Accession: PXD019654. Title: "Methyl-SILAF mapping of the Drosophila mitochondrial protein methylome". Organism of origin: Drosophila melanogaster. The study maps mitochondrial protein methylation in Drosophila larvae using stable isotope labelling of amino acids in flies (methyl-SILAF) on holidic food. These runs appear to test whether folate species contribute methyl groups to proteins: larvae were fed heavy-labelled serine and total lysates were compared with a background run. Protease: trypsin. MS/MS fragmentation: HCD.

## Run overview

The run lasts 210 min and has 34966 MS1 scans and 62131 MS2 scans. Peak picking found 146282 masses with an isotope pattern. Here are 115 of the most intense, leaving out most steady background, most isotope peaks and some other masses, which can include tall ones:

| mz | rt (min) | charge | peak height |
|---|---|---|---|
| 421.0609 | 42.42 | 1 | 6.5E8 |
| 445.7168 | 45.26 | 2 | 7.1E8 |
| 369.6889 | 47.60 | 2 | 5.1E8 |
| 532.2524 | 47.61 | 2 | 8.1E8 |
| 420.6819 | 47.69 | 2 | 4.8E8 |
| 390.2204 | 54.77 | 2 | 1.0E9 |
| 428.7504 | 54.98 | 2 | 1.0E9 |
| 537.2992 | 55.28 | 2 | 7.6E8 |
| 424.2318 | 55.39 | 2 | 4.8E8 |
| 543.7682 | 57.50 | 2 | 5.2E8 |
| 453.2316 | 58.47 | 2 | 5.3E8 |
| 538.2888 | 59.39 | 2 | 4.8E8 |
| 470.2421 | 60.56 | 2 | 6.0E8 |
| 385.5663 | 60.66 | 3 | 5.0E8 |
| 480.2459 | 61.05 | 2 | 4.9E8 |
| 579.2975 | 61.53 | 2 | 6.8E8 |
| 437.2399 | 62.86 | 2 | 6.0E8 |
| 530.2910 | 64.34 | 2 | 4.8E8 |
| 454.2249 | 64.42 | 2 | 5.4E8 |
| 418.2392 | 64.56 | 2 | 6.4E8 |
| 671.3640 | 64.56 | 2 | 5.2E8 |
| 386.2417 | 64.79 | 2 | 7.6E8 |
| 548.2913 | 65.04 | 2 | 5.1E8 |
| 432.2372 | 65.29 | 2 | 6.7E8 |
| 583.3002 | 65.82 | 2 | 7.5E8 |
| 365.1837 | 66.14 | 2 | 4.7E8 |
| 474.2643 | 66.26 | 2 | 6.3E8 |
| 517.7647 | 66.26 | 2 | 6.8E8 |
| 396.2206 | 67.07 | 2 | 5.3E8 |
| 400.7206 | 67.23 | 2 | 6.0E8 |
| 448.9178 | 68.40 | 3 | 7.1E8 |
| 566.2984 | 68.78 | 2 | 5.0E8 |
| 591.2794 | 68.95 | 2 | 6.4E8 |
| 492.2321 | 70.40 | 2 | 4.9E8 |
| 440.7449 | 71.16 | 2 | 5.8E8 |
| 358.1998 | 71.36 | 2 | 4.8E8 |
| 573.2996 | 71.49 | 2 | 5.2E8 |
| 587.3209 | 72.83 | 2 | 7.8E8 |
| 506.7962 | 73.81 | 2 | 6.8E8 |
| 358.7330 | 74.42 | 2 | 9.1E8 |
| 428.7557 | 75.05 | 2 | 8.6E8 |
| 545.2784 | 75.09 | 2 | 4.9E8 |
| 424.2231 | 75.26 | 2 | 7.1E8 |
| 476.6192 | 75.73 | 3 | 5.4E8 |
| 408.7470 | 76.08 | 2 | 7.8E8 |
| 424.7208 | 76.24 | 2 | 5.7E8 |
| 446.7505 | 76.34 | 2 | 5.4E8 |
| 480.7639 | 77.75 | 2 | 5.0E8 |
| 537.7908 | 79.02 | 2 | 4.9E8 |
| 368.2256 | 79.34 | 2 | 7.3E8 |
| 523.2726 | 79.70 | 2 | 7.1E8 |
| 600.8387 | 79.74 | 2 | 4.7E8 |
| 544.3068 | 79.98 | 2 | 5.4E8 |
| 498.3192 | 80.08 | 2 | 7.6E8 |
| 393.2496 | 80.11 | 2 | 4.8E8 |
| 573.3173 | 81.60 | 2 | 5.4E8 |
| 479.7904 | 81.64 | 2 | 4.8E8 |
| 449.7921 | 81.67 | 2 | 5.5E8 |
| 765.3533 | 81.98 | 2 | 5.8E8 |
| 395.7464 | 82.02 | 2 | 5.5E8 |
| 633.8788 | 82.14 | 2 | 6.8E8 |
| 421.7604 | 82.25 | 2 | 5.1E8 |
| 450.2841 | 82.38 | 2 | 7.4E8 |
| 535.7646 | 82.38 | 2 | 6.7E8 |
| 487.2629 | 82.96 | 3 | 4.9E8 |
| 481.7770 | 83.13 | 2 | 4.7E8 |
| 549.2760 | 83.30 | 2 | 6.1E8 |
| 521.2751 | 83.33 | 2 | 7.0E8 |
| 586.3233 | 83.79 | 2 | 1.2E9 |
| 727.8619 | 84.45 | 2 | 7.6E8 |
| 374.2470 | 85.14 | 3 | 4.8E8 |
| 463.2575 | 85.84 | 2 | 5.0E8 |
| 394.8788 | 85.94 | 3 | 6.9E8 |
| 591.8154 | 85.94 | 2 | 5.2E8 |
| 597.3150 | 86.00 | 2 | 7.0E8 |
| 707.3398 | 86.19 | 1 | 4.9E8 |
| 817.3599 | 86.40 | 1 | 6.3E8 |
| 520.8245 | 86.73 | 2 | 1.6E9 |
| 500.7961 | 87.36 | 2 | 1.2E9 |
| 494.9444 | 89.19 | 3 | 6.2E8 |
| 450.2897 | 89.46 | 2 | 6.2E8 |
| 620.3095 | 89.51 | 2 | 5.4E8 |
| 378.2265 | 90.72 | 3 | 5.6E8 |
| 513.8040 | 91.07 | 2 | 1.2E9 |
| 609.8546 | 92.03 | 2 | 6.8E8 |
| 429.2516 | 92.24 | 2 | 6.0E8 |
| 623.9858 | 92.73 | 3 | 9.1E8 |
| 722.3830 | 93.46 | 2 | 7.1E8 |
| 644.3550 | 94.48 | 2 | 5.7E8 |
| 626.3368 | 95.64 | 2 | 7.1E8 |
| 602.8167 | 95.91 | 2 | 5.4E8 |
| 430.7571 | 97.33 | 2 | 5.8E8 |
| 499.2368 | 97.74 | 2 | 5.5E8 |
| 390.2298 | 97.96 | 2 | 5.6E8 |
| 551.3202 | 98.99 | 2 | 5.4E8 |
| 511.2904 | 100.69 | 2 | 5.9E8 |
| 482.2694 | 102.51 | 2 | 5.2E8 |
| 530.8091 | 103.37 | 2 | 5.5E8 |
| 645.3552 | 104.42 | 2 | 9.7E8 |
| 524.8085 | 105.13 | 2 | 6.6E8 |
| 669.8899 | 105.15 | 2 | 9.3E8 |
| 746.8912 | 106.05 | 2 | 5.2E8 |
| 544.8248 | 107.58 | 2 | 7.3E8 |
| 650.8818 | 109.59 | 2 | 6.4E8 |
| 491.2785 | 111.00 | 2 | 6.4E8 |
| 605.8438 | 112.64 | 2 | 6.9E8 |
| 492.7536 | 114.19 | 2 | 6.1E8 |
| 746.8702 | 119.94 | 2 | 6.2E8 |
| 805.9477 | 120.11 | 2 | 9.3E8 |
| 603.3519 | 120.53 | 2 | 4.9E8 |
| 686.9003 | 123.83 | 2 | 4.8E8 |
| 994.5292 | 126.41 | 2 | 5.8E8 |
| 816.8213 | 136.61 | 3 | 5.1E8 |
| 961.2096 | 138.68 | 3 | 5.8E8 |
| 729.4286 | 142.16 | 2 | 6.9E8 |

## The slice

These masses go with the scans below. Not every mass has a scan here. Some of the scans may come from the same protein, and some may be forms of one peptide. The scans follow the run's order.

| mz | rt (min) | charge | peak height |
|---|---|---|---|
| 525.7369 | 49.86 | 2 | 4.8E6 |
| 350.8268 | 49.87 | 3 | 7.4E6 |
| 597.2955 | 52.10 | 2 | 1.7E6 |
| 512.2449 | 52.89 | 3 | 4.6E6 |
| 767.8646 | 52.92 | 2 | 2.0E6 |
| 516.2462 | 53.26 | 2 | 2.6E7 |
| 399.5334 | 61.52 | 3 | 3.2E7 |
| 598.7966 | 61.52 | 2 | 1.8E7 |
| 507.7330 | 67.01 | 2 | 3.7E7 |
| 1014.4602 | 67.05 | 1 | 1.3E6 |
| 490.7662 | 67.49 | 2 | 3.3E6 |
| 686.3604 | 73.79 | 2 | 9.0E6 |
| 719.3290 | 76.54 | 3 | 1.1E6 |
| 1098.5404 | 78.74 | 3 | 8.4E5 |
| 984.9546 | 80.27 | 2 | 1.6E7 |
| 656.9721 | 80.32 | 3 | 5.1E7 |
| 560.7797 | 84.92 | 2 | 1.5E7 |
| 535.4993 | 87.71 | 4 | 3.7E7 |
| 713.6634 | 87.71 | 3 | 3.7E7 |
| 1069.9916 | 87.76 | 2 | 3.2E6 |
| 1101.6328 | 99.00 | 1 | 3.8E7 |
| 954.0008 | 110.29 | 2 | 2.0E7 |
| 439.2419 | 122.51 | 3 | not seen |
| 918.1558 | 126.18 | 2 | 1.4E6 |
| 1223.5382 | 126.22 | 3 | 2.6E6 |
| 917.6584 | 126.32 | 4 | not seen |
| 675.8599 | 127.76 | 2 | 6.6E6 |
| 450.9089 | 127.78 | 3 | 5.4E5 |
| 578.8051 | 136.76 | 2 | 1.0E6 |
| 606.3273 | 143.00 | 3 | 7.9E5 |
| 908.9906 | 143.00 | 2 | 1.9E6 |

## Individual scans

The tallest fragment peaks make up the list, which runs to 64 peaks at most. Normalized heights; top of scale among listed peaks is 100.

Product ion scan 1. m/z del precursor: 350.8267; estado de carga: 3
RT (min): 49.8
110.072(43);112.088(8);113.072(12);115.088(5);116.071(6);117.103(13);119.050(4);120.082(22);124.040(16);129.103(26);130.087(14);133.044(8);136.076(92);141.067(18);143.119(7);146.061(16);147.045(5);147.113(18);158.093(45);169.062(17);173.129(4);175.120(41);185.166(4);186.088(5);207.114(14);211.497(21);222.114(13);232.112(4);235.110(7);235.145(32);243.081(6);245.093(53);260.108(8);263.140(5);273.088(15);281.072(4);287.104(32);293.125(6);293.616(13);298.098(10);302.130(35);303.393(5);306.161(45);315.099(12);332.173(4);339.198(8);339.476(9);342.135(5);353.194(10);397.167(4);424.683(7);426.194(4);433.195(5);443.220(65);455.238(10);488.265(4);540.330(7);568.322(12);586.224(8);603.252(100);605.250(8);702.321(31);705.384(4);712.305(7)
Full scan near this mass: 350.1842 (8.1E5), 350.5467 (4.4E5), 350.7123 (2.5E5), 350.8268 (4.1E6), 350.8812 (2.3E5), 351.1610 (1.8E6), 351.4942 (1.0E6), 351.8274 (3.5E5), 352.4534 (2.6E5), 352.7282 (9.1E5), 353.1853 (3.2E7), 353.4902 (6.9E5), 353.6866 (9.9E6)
What each peak is:
110.07 → imm H
112.09 → imm R-NH3
133.04 → imm C(cam)
136.08 → imm Y
158.09 → a2
169.06 → b2-NH3
175.12 → y1
186.09 → b2
207.11 → AY-CO internal
222.11 → y3++
232.11 → VC(+57.02)-CO internal
235.11 → AY internal
235.15 → YV-CO internal
260.11 → VC(+57.02) internal
263.14 → YV internal
293.62 → y4-NH3++
298.10 → C(+57.02)H internal
302.13 → y4++
306.16 → y2
397.17 → VC(+57.02)H internal
424.68 → y6-NH3++
426.19 → y3-NH3
433.20 → y6++
443.22 → y3
586.22 → y4-NH3
603.25 → y4
702.32 → y5
Candidate: NAYVC(+57.02)HMR (prob. 99%)

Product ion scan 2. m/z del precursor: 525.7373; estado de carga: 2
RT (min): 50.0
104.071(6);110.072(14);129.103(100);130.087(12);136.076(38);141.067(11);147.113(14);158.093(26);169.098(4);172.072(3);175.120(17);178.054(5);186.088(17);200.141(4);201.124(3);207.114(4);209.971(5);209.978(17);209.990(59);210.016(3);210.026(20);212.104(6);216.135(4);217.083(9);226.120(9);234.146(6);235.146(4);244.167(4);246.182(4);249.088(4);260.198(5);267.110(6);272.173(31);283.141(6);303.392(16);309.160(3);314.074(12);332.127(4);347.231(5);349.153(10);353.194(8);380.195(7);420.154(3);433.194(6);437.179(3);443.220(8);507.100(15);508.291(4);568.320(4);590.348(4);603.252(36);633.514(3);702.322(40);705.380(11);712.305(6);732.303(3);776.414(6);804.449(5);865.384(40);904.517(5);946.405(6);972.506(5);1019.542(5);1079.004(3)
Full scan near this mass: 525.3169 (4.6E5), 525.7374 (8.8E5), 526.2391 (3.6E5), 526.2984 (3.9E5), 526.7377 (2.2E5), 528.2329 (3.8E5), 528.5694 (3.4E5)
Same neutral mass as scan 1, at another charge and at about the same time. The peaks in common include scan 1's b2, y1, y3, y4, y5 and y6++.
What each peak is:
110.07 → imm H
136.08 → imm Y
158.09 → a2
175.12 → y1
186.09 → b2
332.13 → b3-NH3
349.15 → b3
433.19 → y6++
443.22 → y3
603.25 → y4
702.32 → y5
865.38 → y6
Candidate: NAYVC(+57.02)HMR (prob. 99%)

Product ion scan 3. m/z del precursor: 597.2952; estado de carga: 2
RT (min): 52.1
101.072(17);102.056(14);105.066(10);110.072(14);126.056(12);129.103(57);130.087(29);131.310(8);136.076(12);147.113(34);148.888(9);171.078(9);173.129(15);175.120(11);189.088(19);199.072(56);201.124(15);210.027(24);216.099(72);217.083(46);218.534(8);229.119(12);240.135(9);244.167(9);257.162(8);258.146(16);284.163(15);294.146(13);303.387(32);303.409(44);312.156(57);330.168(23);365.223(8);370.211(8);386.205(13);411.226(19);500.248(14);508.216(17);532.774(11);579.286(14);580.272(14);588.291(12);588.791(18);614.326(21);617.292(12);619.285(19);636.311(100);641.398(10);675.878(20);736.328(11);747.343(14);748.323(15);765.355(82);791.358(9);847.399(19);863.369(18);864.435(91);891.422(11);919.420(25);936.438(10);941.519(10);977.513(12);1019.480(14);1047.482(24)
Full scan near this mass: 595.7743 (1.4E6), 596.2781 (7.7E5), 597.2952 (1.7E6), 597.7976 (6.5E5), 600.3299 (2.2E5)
What each peak is:
101.07 → imm Q
102.06 → a1
129.10 → y1-H2O
130.09 → y1-NH3
147.11 → y1
173.13 → SI-CO internal
189.09 → a2
199.07 → b2-H2O
201.12 → SI internal
217.08 → b2
257.16 → y2-H2O
258.15 → y2-NH3
312.16 → b3-H2O
330.17 → b3
386.21 → y3-NH3
411.23 → b4-H2O
500.25 → y4-NH3
532.77 → y9++
588.29 → p-H2O++
614.33 → y5
747.34 → y6-H2O
748.32 → y6-NH3
765.36 → y6
791.36 → b7
847.40 → y7-NH3
864.44 → y7
891.42 → a8
919.42 → b8
977.51 → y8
1019.48 → a9
1047.48 → b9
Candidate: ESIVEPNQQK with a sodium ion in place of a proton (+21.982 Da) (unlocalised) (prob. 90%)

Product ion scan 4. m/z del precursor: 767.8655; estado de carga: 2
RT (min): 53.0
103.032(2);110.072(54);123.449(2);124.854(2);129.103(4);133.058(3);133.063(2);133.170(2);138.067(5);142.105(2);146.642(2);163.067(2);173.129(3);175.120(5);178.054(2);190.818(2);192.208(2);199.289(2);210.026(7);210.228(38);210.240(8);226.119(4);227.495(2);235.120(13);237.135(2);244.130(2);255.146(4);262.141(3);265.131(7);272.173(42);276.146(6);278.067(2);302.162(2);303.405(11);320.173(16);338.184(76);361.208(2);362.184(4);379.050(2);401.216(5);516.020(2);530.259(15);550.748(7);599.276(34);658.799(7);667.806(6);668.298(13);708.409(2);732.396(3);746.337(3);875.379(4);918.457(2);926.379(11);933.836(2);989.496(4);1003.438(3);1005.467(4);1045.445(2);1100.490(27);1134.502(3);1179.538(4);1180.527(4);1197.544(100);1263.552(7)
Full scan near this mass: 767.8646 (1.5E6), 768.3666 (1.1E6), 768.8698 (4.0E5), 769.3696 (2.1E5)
What each peak is:
110.07 → imm H
173.13 → a2
175.12 → y1
226.12 → PQ internal
235.12 → HP internal
237.14 → VH internal
255.15 → y2-NH3
272.17 → y2
320.17 → b3-H2O
338.18 → b3
401.22 → y3
530.26 → y4
550.75 → y9++
599.28 → y10++
658.80 → y11-H2O++
667.81 → y11++
746.34 → y6
875.38 → y7
1003.44 → y8
1005.47 → b9
1100.49 → y9
1134.50 → b10
1179.54 → y10-H2O
1180.53 → y10-NH3
1197.54 → y10
1263.55 → b11
Candidate: TVHPPQETDEEPR (prob. 99%)

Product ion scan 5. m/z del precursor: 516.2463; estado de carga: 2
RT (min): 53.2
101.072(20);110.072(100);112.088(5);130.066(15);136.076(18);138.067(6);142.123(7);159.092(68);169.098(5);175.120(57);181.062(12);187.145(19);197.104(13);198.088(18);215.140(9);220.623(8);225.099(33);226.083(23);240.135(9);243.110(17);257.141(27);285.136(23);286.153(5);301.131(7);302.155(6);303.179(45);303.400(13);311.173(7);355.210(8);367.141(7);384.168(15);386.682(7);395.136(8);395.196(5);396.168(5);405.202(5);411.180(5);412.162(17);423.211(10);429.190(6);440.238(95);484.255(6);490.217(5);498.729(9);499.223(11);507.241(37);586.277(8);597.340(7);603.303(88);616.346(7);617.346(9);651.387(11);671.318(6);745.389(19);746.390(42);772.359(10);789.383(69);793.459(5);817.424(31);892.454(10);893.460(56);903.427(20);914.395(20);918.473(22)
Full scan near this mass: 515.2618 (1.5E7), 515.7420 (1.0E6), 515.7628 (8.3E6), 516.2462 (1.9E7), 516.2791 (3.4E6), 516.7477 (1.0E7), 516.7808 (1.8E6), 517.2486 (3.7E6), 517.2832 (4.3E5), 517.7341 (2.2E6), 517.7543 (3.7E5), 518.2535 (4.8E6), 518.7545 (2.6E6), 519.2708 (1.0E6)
What each peak is:
101.07 → a1
110.07 → imm H
112.09 → imm R-NH3
136.08 → imm Y
159.09 → imm W
175.12 → y1
225.10 → b2-H2O
226.08 → b2-NH3
243.11 → b2
286.15 → y2-NH3
301.13 → NW internal
302.16 → y4++
303.18 → y2
386.68 → y5-NH3++
395.20 → y5++
411.18 → b3-H2O
412.16 → b3-NH3
423.21 → y3-NH3
429.19 → b3
440.24 → y3
507.24 → p-H2O++
586.28 → y4-NH3
603.30 → y4
772.36 → y5-NH3
789.38 → y5
903.43 → y6
Candidate: QNWYHQR (prob. 99%)
Likely interfering peptide: ITGYIEHAK [z=2] - b2 215.14, y3 355.21, y4 484.26, y5 597.34, y7 817.42, y8 918.47

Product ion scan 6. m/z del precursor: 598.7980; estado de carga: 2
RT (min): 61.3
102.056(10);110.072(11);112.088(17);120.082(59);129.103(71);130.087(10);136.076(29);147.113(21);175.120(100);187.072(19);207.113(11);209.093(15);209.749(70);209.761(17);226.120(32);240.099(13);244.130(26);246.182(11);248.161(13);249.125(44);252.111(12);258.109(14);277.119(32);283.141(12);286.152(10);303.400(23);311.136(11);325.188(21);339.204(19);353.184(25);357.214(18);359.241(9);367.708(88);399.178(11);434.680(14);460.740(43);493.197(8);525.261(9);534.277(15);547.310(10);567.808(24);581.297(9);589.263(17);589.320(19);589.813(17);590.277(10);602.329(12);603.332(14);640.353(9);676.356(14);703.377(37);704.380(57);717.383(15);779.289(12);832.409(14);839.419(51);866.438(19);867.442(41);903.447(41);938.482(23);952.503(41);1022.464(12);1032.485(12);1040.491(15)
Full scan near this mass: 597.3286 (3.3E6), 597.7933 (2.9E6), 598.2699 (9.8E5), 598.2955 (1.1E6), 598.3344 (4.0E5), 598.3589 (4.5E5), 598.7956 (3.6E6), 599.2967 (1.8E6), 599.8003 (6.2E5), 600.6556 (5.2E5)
What each peak is:
102.06 → imm E
112.09 → imm R-NH3
120.08 → imm F
175.12 → y1
249.13 → a2
277.12 → b2
367.71 → y5++
460.74 → y7++
525.26 → y8++
589.32 → y4-NH3
590.28 → p-NH3++
717.38 → y5-NH3
832.41 → y6-NH3
903.45 → y7-NH3
1022.46 → b8
1032.49 → y8-NH3
Candidate: FEADQQFRR (prob. 99%)
Likely interfering peptide: DKLYEAEVTK [z=2] - y1 147.11, b2 244.13, y2 248.16, b3 357.21, y5 547.31, y6 676.36, y7 839.42, y8 952.50

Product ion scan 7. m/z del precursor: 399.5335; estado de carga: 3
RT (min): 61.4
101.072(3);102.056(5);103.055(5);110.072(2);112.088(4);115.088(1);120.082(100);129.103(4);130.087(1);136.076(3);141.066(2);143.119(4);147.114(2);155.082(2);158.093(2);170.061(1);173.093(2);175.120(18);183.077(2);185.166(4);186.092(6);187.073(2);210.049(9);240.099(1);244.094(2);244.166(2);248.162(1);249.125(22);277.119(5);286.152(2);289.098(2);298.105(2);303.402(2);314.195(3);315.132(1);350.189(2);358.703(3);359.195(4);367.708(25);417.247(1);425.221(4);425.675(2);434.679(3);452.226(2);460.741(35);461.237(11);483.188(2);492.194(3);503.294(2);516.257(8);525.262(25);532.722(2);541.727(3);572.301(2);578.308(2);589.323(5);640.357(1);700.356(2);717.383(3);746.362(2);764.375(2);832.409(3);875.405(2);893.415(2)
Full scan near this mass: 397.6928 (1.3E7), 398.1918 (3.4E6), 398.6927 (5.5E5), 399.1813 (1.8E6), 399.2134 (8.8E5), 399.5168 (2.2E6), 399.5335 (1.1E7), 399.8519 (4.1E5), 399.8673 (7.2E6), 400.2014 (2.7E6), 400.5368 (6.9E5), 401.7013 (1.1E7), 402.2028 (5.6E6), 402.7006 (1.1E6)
The same neutral mass as scan 6, in a different charge state and at about the same time. Shared peaks include scan 6's b2, y1, y5++, y7++ and y8++.
What each peak is:
101.07 → imm Q
102.06 → imm E
112.09 → imm R-NH3
120.08 → imm F
158.09 → y1-NH3
175.12 → y1
187.07 → AD internal
244.09 → DQ internal
249.13 → a2
277.12 → b2
314.20 → y2-NH3
315.13 → ADQ internal
359.20 → y5-NH3++
367.71 → y5++
425.22 → y6++
452.23 → y7-NH3++
460.74 → y7++
516.26 → y8-H2O++
525.26 → y8++
589.32 → y4-NH3
717.38 → y5-NH3
832.41 → y6-NH3
Candidate: FEADQQFRR (prob. 99%)

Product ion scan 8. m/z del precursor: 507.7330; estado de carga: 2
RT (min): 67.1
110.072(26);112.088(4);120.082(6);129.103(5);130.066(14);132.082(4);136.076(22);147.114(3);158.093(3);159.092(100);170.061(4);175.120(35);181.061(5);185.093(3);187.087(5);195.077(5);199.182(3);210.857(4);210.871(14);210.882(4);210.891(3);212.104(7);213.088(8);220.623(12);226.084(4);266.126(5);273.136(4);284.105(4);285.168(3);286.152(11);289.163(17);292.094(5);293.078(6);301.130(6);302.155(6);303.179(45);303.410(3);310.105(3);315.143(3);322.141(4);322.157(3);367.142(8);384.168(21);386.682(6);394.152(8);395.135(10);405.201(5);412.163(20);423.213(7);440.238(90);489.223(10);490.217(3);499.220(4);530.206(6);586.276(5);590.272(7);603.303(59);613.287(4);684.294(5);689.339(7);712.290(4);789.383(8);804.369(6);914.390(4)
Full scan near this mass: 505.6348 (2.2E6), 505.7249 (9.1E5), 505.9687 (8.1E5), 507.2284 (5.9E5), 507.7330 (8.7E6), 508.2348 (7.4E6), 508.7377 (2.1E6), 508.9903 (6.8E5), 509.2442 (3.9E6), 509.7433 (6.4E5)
Against scan 5, the neutral mass is about 17.03 Da lighter. Recurring here: scan 5's y1, y2, y3, y4, y4++ and y5. Shifted by that mass: that scan's b2 to 226.08, b3 to 412.16.
What each peak is:
110.07 → imm H
112.09 → imm R-NH3
136.08 → imm Y
158.09 → y1-NH3
159.09 → imm W
175.12 → y1
226.08 → b2
266.13 → HQ internal
273.14 → NW-CO internal
285.17 → y2-H2O
286.15 → y2-NH3
301.13 → NW internal
302.16 → y4++
303.18 → y2
384.17 → a3
386.68 → y5-NH3++
394.15 → b3-H2O
395.14 → b3-NH3
412.16 → b3
423.21 → y3-NH3
440.24 → y3
499.22 → p-NH3++
586.28 → y4-NH3
603.30 → y4
684.29 → a5
712.29 → b5
789.38 → y5
Candidate: (-17.03)-QNWYHQR (prob. 99%)

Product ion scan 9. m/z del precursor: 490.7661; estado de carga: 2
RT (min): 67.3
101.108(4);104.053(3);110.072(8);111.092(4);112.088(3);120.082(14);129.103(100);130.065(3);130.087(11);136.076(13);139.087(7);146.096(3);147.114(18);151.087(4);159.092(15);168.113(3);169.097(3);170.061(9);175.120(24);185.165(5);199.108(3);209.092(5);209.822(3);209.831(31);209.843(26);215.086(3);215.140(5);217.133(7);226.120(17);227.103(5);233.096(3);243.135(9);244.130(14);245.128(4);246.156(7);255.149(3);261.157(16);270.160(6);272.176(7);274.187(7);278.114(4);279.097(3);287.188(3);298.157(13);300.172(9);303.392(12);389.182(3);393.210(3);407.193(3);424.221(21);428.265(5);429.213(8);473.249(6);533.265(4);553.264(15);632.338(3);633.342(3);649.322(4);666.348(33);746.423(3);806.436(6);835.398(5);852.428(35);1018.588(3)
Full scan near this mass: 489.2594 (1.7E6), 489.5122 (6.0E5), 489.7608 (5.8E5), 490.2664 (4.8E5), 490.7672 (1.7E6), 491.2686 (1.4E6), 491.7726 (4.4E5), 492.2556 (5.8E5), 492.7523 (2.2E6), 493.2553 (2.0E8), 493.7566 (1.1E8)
What each peak is:
101.11 → a1
129.10 → y1-H2O
130.09 → y1-NH3
136.08 → imm Y
147.11 → y1
159.09 → imm W
244.13 → y2-NH3
261.16 → y2
287.19 → a2
298.16 → b2-NH3
407.19 → y3-NH3
424.22 → y3
428.27 → b3
429.21 → WLE internal
553.26 → y4
649.32 → y5-NH3
666.35 → y5
835.40 → y6-NH3
852.43 → y6
Candidate: KWLEYNK (prob. 99%)

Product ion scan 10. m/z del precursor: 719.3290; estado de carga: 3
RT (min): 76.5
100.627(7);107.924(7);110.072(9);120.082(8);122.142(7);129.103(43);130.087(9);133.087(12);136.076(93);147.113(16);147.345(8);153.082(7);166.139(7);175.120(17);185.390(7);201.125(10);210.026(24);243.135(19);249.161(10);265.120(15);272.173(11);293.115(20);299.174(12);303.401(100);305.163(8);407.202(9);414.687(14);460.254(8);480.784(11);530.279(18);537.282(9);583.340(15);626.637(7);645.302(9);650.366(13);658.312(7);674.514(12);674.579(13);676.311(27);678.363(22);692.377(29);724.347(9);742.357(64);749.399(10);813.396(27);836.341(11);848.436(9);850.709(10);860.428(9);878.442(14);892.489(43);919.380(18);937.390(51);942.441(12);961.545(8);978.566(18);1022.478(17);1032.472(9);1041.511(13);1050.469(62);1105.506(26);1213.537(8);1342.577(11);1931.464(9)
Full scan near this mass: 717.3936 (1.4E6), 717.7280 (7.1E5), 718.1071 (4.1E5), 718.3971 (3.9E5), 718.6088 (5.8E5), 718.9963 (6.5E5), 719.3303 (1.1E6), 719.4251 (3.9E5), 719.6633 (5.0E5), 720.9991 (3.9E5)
What each peak is:
110.07 → imm H
120.08 → imm F
129.10 → y1-H2O
130.09 → y1-NH3
136.08 → imm Y
147.11 → y1
265.12 → YE-CO internal
293.12 → YE internal
407.20 → y7++
530.28 → y4
645.30 → y5
676.31 → b5
678.36 → y6-CH4SO
724.35 → y6-H2O
742.36 → y6
749.40 → y7-CH4SO
813.40 → y7
836.34 → b6
878.44 → y8-CH4SO
919.38 → b7-H2O
937.39 → b7
942.44 → y8
1022.48 → a8
1032.47 → b8-H2O
1041.51 → y9-CH4SO
1050.47 → b8
1105.51 → y9
1213.54 → b9
1342.58 → b10
Candidate: QRFEDC(+57.02)TLYEAPDHM(+15.99)VK selected as M+1 (prob. 98%)

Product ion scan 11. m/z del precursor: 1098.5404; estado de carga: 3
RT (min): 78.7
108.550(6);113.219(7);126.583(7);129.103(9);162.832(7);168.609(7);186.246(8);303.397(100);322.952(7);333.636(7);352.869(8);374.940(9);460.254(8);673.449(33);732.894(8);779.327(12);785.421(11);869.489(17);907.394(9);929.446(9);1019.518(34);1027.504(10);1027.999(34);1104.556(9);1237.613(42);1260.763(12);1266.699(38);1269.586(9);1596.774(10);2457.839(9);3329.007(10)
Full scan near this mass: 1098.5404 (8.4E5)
What each peak is: -
Candidate: not identified

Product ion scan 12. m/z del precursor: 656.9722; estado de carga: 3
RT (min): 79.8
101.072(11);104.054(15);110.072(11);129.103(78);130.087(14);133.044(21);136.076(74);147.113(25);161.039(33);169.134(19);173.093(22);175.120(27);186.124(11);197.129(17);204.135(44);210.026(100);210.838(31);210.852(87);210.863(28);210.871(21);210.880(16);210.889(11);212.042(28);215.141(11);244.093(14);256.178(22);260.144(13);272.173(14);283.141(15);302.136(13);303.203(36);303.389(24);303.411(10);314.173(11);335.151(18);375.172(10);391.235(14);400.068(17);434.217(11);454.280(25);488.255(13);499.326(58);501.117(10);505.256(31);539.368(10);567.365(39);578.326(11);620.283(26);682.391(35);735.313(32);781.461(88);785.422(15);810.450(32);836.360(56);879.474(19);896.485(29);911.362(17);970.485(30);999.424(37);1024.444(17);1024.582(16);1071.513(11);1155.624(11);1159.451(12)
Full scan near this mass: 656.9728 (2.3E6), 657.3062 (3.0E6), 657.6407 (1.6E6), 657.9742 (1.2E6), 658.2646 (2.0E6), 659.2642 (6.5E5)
What each peak is:
101.07 → imm Q
133.04 → imm C(cam)
136.08 → imm Y
175.12 → y1
256.18 → b2
302.14 → y5-NH3++
335.15 → y2
434.22 → y3
454.28 → b4
505.26 → y4
539.37 → a5
567.37 → b5
620.28 → y5
682.39 → b6
735.31 → y6
810.45 → b7
836.36 → y7
970.49 → b8
999.42 → y8
1159.45 → y9
Candidate: RVPTIDQC(+57.02)YTDDAVC(+57.02)R (prob. 99%)

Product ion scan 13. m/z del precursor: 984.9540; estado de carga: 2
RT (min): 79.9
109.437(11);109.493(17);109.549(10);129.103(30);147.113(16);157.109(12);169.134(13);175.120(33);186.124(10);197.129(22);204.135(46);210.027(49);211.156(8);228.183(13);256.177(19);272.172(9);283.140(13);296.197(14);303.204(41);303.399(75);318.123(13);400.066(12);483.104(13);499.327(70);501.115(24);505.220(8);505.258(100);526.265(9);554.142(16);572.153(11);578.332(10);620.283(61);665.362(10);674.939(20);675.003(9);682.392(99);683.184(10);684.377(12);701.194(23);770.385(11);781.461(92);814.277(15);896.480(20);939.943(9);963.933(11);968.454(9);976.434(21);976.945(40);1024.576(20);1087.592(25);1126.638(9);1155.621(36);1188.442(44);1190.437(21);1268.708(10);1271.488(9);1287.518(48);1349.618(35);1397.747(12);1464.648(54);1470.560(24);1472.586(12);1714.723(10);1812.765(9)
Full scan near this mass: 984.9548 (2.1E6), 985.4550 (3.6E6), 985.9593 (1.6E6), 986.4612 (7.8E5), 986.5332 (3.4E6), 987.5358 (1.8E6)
The same neutral mass as scan 12, at another charge and at about the same time. Recurring here: scan 12's b2, b6, y1, y4 and y5.
What each peak is:
157.11 → y1-H2O
175.12 → y1
228.18 → a2
256.18 → b2
318.12 → y2-NH3
505.26 → y4
620.28 → y5
665.36 → b6-NH3
682.39 → b6
976.43 → p-NH3++
1287.52 → y10
1349.62 → b11
1464.65 → b12
Candidate: RVPTIDQC(+57.02)YTDDAVC(+57.02)R (prob. 90%)

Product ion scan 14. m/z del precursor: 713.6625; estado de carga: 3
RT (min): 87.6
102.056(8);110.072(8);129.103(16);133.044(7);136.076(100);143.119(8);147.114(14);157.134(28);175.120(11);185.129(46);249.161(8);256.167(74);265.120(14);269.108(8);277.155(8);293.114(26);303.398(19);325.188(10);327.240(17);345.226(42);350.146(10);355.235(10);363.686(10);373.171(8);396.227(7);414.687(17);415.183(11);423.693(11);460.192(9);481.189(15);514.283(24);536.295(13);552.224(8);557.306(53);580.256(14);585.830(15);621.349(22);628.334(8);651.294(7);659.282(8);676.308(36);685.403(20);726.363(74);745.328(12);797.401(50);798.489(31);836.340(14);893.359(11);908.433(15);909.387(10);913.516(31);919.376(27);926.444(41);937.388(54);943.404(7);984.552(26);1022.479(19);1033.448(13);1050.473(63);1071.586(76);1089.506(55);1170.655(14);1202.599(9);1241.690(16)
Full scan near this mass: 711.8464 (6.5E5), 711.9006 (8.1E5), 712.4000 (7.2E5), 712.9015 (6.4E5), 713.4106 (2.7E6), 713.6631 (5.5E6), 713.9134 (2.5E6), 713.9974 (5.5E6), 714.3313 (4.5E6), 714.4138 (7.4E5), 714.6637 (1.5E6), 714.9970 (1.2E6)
What each peak is:
102.06 → imm E
110.07 → imm H
129.10 → y1-H2O
133.04 → imm C(cam)
136.08 → imm Y
147.11 → y1
249.16 → LY-CO internal
265.12 → YE-CO internal
269.11 → HM internal
277.16 → LY internal
293.11 → YE internal
350.15 → PDH internal
363.69 → y6++
460.19 → b7-H2O++
481.19 → PDHM internal
514.28 → y4
580.26 → PDHMV internal
659.28 → b5-NH3
676.31 → b5
726.36 → y6
797.40 → y7
836.34 → b6
908.43 → y8-H2O
909.39 → a7
919.38 → b7-H2O
926.44 → y8
937.39 → b7
1022.48 → a8
1033.45 → b8-NH3
1050.47 → b8
1089.51 → y9
1202.60 → y10
Candidate: QRFEDC(+57.02)TLYEAPDHMVK (prob. 99%)

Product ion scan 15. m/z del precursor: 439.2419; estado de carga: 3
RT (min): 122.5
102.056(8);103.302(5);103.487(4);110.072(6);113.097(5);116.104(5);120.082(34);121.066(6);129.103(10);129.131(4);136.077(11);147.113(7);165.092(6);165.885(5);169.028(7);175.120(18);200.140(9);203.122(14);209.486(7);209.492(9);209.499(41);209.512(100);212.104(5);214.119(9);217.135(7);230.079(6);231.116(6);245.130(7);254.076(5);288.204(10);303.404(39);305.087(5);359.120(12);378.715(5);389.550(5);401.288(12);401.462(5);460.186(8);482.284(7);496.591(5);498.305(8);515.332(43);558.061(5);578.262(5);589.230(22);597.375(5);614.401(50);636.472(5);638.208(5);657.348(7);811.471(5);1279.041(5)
What each peak is:
102.06 → imm E
175.12 → y1
203.12 → a2
231.12 → b2
288.20 → y2
359.12 → DNE internal
401.29 → y3
460.19 → b4
498.31 → y4-NH3
515.33 → y4
589.23 → b5
597.38 → y5-NH3
614.40 → y5
Candidate: MVDNEIVNILR (prob. 99%)

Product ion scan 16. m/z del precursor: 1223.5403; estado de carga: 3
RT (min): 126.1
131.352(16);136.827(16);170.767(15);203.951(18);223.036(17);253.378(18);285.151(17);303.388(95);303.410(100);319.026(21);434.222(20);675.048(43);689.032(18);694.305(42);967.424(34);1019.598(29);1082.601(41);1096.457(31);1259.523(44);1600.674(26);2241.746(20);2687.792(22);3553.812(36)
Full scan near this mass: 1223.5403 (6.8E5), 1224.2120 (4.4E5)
What each peak is:
434.22 → y3
694.31 → y5
967.42 → y7
1096.46 → y8
1259.52 → y9
1600.67 → b13
Candidate: LEEGEPPQHYYQEPQTPEQQYESWMEQMR selected as M+1 (prob. 60%)

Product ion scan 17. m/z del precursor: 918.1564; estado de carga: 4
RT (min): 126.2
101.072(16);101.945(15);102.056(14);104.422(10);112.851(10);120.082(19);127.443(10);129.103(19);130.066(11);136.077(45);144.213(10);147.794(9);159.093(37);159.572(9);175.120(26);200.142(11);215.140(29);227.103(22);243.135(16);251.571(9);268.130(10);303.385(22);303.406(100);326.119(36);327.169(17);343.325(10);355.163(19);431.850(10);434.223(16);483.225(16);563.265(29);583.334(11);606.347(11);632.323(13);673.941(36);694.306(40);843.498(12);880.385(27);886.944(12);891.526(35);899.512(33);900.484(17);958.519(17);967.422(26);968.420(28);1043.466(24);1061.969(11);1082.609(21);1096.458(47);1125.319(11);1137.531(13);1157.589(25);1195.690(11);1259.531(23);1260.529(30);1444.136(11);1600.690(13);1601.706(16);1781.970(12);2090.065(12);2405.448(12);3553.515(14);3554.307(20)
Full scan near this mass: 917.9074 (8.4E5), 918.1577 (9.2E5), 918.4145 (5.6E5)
What each peak is:
101.07 → imm Q
102.06 → imm E
136.08 → imm Y
159.09 → imm W
175.12 → y1
215.14 → a2
243.14 → b2
327.17 → PQT internal
355.16 → QEP internal
434.22 → y3
483.23 → QEPQ internal
563.27 → y4
694.31 → y5
880.39 → y6
967.42 → y7
968.42 → y7 iso1
1096.46 → y8
1259.53 → y9
1260.53 → y9 iso1
1600.69 → b13
1601.71 → b13 iso1
Candidate: LEEGEPPQHYYQEPQTPEQQYESWMEQMR selected as M+2 (prob. 85%)

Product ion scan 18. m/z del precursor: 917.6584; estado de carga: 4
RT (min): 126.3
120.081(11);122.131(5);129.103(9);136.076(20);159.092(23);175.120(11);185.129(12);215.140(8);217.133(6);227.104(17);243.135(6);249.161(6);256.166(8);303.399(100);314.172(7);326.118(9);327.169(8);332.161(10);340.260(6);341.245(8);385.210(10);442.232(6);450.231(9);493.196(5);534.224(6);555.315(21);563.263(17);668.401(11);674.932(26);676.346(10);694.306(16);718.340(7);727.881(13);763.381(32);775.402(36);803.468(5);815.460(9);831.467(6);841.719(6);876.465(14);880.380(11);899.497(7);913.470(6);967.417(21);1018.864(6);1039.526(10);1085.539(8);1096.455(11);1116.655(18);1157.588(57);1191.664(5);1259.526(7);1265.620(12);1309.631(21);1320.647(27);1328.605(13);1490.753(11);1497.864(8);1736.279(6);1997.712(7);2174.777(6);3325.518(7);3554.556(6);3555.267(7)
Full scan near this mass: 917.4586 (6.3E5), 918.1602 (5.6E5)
What each peak is:
136.08 → imm Y
159.09 → imm W
175.12 → y1
215.14 → a2
243.14 → b2
563.26 → y4
694.31 → y5
880.38 → y6
967.42 → y7
1096.46 → y8
1259.53 → y9
3554.56 → y28
Candidate: LEEGEPPQHYYQEPQTPEQQYESWMEQMR (prob. 90%)

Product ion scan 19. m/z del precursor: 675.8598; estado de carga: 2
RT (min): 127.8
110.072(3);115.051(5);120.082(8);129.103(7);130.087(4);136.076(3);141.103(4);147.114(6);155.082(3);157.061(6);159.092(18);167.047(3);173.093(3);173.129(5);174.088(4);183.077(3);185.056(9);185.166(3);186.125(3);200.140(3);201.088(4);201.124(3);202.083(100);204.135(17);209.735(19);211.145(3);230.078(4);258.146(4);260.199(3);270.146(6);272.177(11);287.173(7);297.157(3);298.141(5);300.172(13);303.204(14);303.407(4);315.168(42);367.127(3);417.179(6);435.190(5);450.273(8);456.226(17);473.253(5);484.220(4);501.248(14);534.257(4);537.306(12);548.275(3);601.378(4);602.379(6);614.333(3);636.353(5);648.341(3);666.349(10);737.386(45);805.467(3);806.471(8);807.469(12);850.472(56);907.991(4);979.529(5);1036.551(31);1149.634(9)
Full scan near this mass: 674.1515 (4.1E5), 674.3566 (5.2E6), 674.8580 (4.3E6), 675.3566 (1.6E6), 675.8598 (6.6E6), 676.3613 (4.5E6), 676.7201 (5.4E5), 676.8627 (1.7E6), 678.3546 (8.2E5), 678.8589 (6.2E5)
What each peak is:
120.08 → imm F
129.10 → y1-H2O
130.09 → y1-NH3
147.11 → y1
159.09 → imm W
173.09 → AE-CO internal
174.09 → a2
183.08 → AE-H2O internal
185.06 → b2-NH3
186.13 → y2-H2O
201.09 → AE internal
202.08 → b2
204.14 → y2
272.18 → LW-CO internal
287.17 → a3
297.16 → b3-H2O
298.14 → b3-NH3
300.17 → LW internal
303.20 → y3
315.17 → b3
435.19 → AESF internal
450.27 → y4
473.25 → a4
484.22 → b4-NH3
501.25 → b4
537.31 → y5
614.33 → b5
648.34 → y6-H2O
666.35 → y6
737.39 → y7
850.47 → y8
1036.55 → y9
1149.63 → y10
Candidate: SNLWIAESFVGK (prob. 99%)

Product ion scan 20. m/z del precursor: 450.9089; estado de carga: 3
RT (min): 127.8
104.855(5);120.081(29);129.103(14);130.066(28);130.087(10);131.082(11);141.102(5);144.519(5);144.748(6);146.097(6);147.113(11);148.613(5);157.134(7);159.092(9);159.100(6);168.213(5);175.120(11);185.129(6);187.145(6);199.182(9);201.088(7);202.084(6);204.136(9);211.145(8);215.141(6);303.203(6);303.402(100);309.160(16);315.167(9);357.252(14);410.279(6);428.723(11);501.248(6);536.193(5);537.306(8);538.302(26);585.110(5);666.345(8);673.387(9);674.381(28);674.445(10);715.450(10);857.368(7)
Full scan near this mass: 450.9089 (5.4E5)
The same neutral mass as scan 19, at another charge and at about the same time. Recurring here: scan 19's b2, b3, b4, y1, y2, y3, y5 and y6.
What each peak is:
120.08 → imm F
129.10 → y1-H2O
130.09 → y1-NH3
147.11 → y1
159.09 → imm W
202.08 → b2
204.14 → y2
303.20 → y3
315.17 → b3
501.25 → b4
537.31 → y5
666.35 → y6
Candidate: SNLWIAESFVGK (prob. 99%)

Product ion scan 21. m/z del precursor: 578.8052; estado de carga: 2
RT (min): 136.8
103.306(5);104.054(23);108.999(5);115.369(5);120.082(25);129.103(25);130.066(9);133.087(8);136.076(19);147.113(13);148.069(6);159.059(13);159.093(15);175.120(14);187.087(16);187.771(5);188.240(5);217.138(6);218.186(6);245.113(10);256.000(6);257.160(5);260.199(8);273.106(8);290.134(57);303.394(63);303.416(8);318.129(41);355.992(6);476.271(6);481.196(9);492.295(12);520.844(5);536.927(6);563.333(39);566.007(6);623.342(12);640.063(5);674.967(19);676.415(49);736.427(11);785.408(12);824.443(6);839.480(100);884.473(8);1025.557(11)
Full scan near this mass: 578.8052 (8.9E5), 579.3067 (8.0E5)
What each peak is:
104.05 → imm M
120.08 → imm F
136.08 → imm Y
159.09 → imm W
175.12 → y1
257.16 → y2-NH3
290.13 → a2
318.13 → b2
481.20 → b3
492.30 → y4
563.33 → y5
676.42 → y6
839.48 → y7
1025.56 → y8
Candidate: MWYIAAFVR (prob. 99%)

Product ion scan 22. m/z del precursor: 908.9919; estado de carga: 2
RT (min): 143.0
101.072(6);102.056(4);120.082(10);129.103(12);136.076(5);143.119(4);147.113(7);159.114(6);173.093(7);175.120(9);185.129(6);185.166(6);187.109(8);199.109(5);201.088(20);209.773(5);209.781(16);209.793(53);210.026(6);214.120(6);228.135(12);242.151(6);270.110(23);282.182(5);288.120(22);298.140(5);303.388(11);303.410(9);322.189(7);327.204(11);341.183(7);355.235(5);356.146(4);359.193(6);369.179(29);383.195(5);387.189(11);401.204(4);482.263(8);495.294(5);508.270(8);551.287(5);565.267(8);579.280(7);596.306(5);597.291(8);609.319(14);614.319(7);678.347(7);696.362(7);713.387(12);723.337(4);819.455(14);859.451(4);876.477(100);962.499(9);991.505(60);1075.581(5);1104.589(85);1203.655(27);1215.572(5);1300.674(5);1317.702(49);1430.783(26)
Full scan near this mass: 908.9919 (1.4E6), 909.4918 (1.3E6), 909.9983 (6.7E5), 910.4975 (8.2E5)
What each peak is:
102.06 → imm E
120.08 → imm F
159.11 → SV-CO internal
173.09 → a2
175.12 → y1
187.11 → SV internal
201.09 → b2
214.12 → NV internal
228.14 → LN internal
270.11 → b3-H2O
288.12 → b3
322.19 → y2
327.20 → VLN internal
359.19 → a4
369.18 → b4-H2O
383.20 → IDGP internal
387.19 → b4
482.26 → b5-H2O
508.27 → y3
596.31 → b6-H2O
597.29 → b6-NH3
609.32 → y4
614.32 → b6
696.36 → b7-NH3
713.39 → b7
819.46 → y6
859.45 → y7-NH3
876.48 → y7
991.51 → y8
1104.59 → y9
1203.66 → y10
1300.67 → y11-NH3
1317.70 → y11
1430.78 → y12
Candidate: AESVLNVIDGPITWFR (prob. 99%)

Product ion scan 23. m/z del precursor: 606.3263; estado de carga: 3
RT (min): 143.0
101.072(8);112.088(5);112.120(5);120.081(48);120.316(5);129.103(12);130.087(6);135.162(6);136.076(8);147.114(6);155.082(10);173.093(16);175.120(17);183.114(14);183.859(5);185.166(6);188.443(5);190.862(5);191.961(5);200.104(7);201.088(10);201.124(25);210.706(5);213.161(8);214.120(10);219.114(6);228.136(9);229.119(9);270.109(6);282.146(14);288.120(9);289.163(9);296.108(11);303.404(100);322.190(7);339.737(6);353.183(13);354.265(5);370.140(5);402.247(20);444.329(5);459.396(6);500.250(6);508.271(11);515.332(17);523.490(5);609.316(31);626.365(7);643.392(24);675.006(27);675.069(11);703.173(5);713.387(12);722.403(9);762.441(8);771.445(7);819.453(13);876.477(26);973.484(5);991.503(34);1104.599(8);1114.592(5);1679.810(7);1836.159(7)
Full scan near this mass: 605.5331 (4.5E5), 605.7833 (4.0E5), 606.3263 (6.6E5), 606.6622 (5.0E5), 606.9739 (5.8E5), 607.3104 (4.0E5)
Same neutral mass as scan 22, in a different charge state and at about the same time. Shared peaks include scan 22's y1, y2, y3, y4, y6, y7, y8 and y9.
What each peak is:
112.09 → imm R-NH3
120.08 → imm F
173.09 → a2
175.12 → y1
201.09 → b2
270.11 → b3-H2O
288.12 → b3
322.19 → y2
508.27 → y3
609.32 → y4
713.39 → b7
722.40 → y5
819.45 → y6
876.48 → y7
973.48 → y8-H2O
991.50 → y8
1104.60 → y9
Candidate: AESVLNVIDGPITWFR (prob. 99%)

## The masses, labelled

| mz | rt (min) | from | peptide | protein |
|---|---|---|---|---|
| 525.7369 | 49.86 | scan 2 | NAYVC(+57.02)HMR | mRpL22 |
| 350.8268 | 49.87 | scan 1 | NAYVC(+57.02)HMR | mRpL22 |
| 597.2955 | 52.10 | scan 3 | ESIVEPNQQK with a sodium ion in place of a proton (+21.982 Da) (unlocalised) | ND-PDSW |
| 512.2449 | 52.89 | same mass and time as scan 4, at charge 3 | TVHPPQETDEEPR | mRpL22 |
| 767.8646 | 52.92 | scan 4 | TVHPPQETDEEPR | mRpL22 |
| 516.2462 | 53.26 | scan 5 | QNWYHQR | ND-PDSW |
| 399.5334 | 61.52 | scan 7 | FEADQQFRR | ND-PDSW |
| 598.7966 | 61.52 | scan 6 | FEADQQFRR | ND-PDSW |
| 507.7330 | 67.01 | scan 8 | (-17.03)-QNWYHQR | ND-PDSW |
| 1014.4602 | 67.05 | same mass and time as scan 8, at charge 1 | (-17.03)-QNWYHQR | ND-PDSW |
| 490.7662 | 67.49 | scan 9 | KWLEYNK | mRpL22 |
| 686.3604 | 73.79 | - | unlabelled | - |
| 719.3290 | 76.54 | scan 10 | QRFEDC(+57.02)TLYEAPDHM(+15.99)VK selected as M+1 | ND-PDSW |
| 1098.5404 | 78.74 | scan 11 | unlabelled | - |
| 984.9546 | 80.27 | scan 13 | RVPTIDQC(+57.02)YTDDAVC(+57.02)R | ND-PDSW |
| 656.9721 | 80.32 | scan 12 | RVPTIDQC(+57.02)YTDDAVC(+57.02)R | ND-PDSW |
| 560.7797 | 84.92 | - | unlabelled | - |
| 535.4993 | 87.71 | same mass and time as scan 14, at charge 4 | QRFEDC(+57.02)TLYEAPDHMVK | ND-PDSW |
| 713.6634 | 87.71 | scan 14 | QRFEDC(+57.02)TLYEAPDHMVK | ND-PDSW |
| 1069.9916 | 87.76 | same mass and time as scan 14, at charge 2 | QRFEDC(+57.02)TLYEAPDHMVK | ND-PDSW |
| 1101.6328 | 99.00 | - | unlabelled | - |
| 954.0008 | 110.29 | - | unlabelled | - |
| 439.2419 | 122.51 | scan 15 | MVDNEIVNILR | ND-PDSW |
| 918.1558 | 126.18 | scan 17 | LEEGEPPQHYYQEPQTPEQQYESWMEQMR selected as M+2 | mRpL22 |
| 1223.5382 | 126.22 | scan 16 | LEEGEPPQHYYQEPQTPEQQYESWMEQMR selected as M+1 (uncertain) | mRpL22, if the peptide is right |
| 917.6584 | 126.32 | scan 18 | LEEGEPPQHYYQEPQTPEQQYESWMEQMR | mRpL22 |
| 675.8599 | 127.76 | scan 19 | SNLWIAESFVGK | mRpL22 |
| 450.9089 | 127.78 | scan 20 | SNLWIAESFVGK | mRpL22 |
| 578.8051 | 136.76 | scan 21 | MWYIAAFVR | mRpL22 |
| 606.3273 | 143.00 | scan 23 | AESVLNVIDGPITWFR | ND-PDSW |
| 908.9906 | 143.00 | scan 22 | AESVLNVIDGPITWFR | ND-PDSW |

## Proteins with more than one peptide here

- Scans 1, 2, 4, 9, 17, 18, 19, 20 and 21: 6 peptides of Large ribosomal subunit protein uL22m (mRpL22, Q9VXB5). These scans cover residues 69-96, 106-114, 157-168 and 197-225 of its 233 residues. Scan 16 may belong here too.
- Scans 3, 5, 6, 7, 8, 10, 12, 13, 14, 15, 22 and 23: 7 peptides of NADH dehydrogenase [ubiquinone] 1 beta subcomplex subunit 10 (ND-PDSW, Q9VQR2). These scans cover residues 12-44, 47-71 and 74-101 of its 159 residues.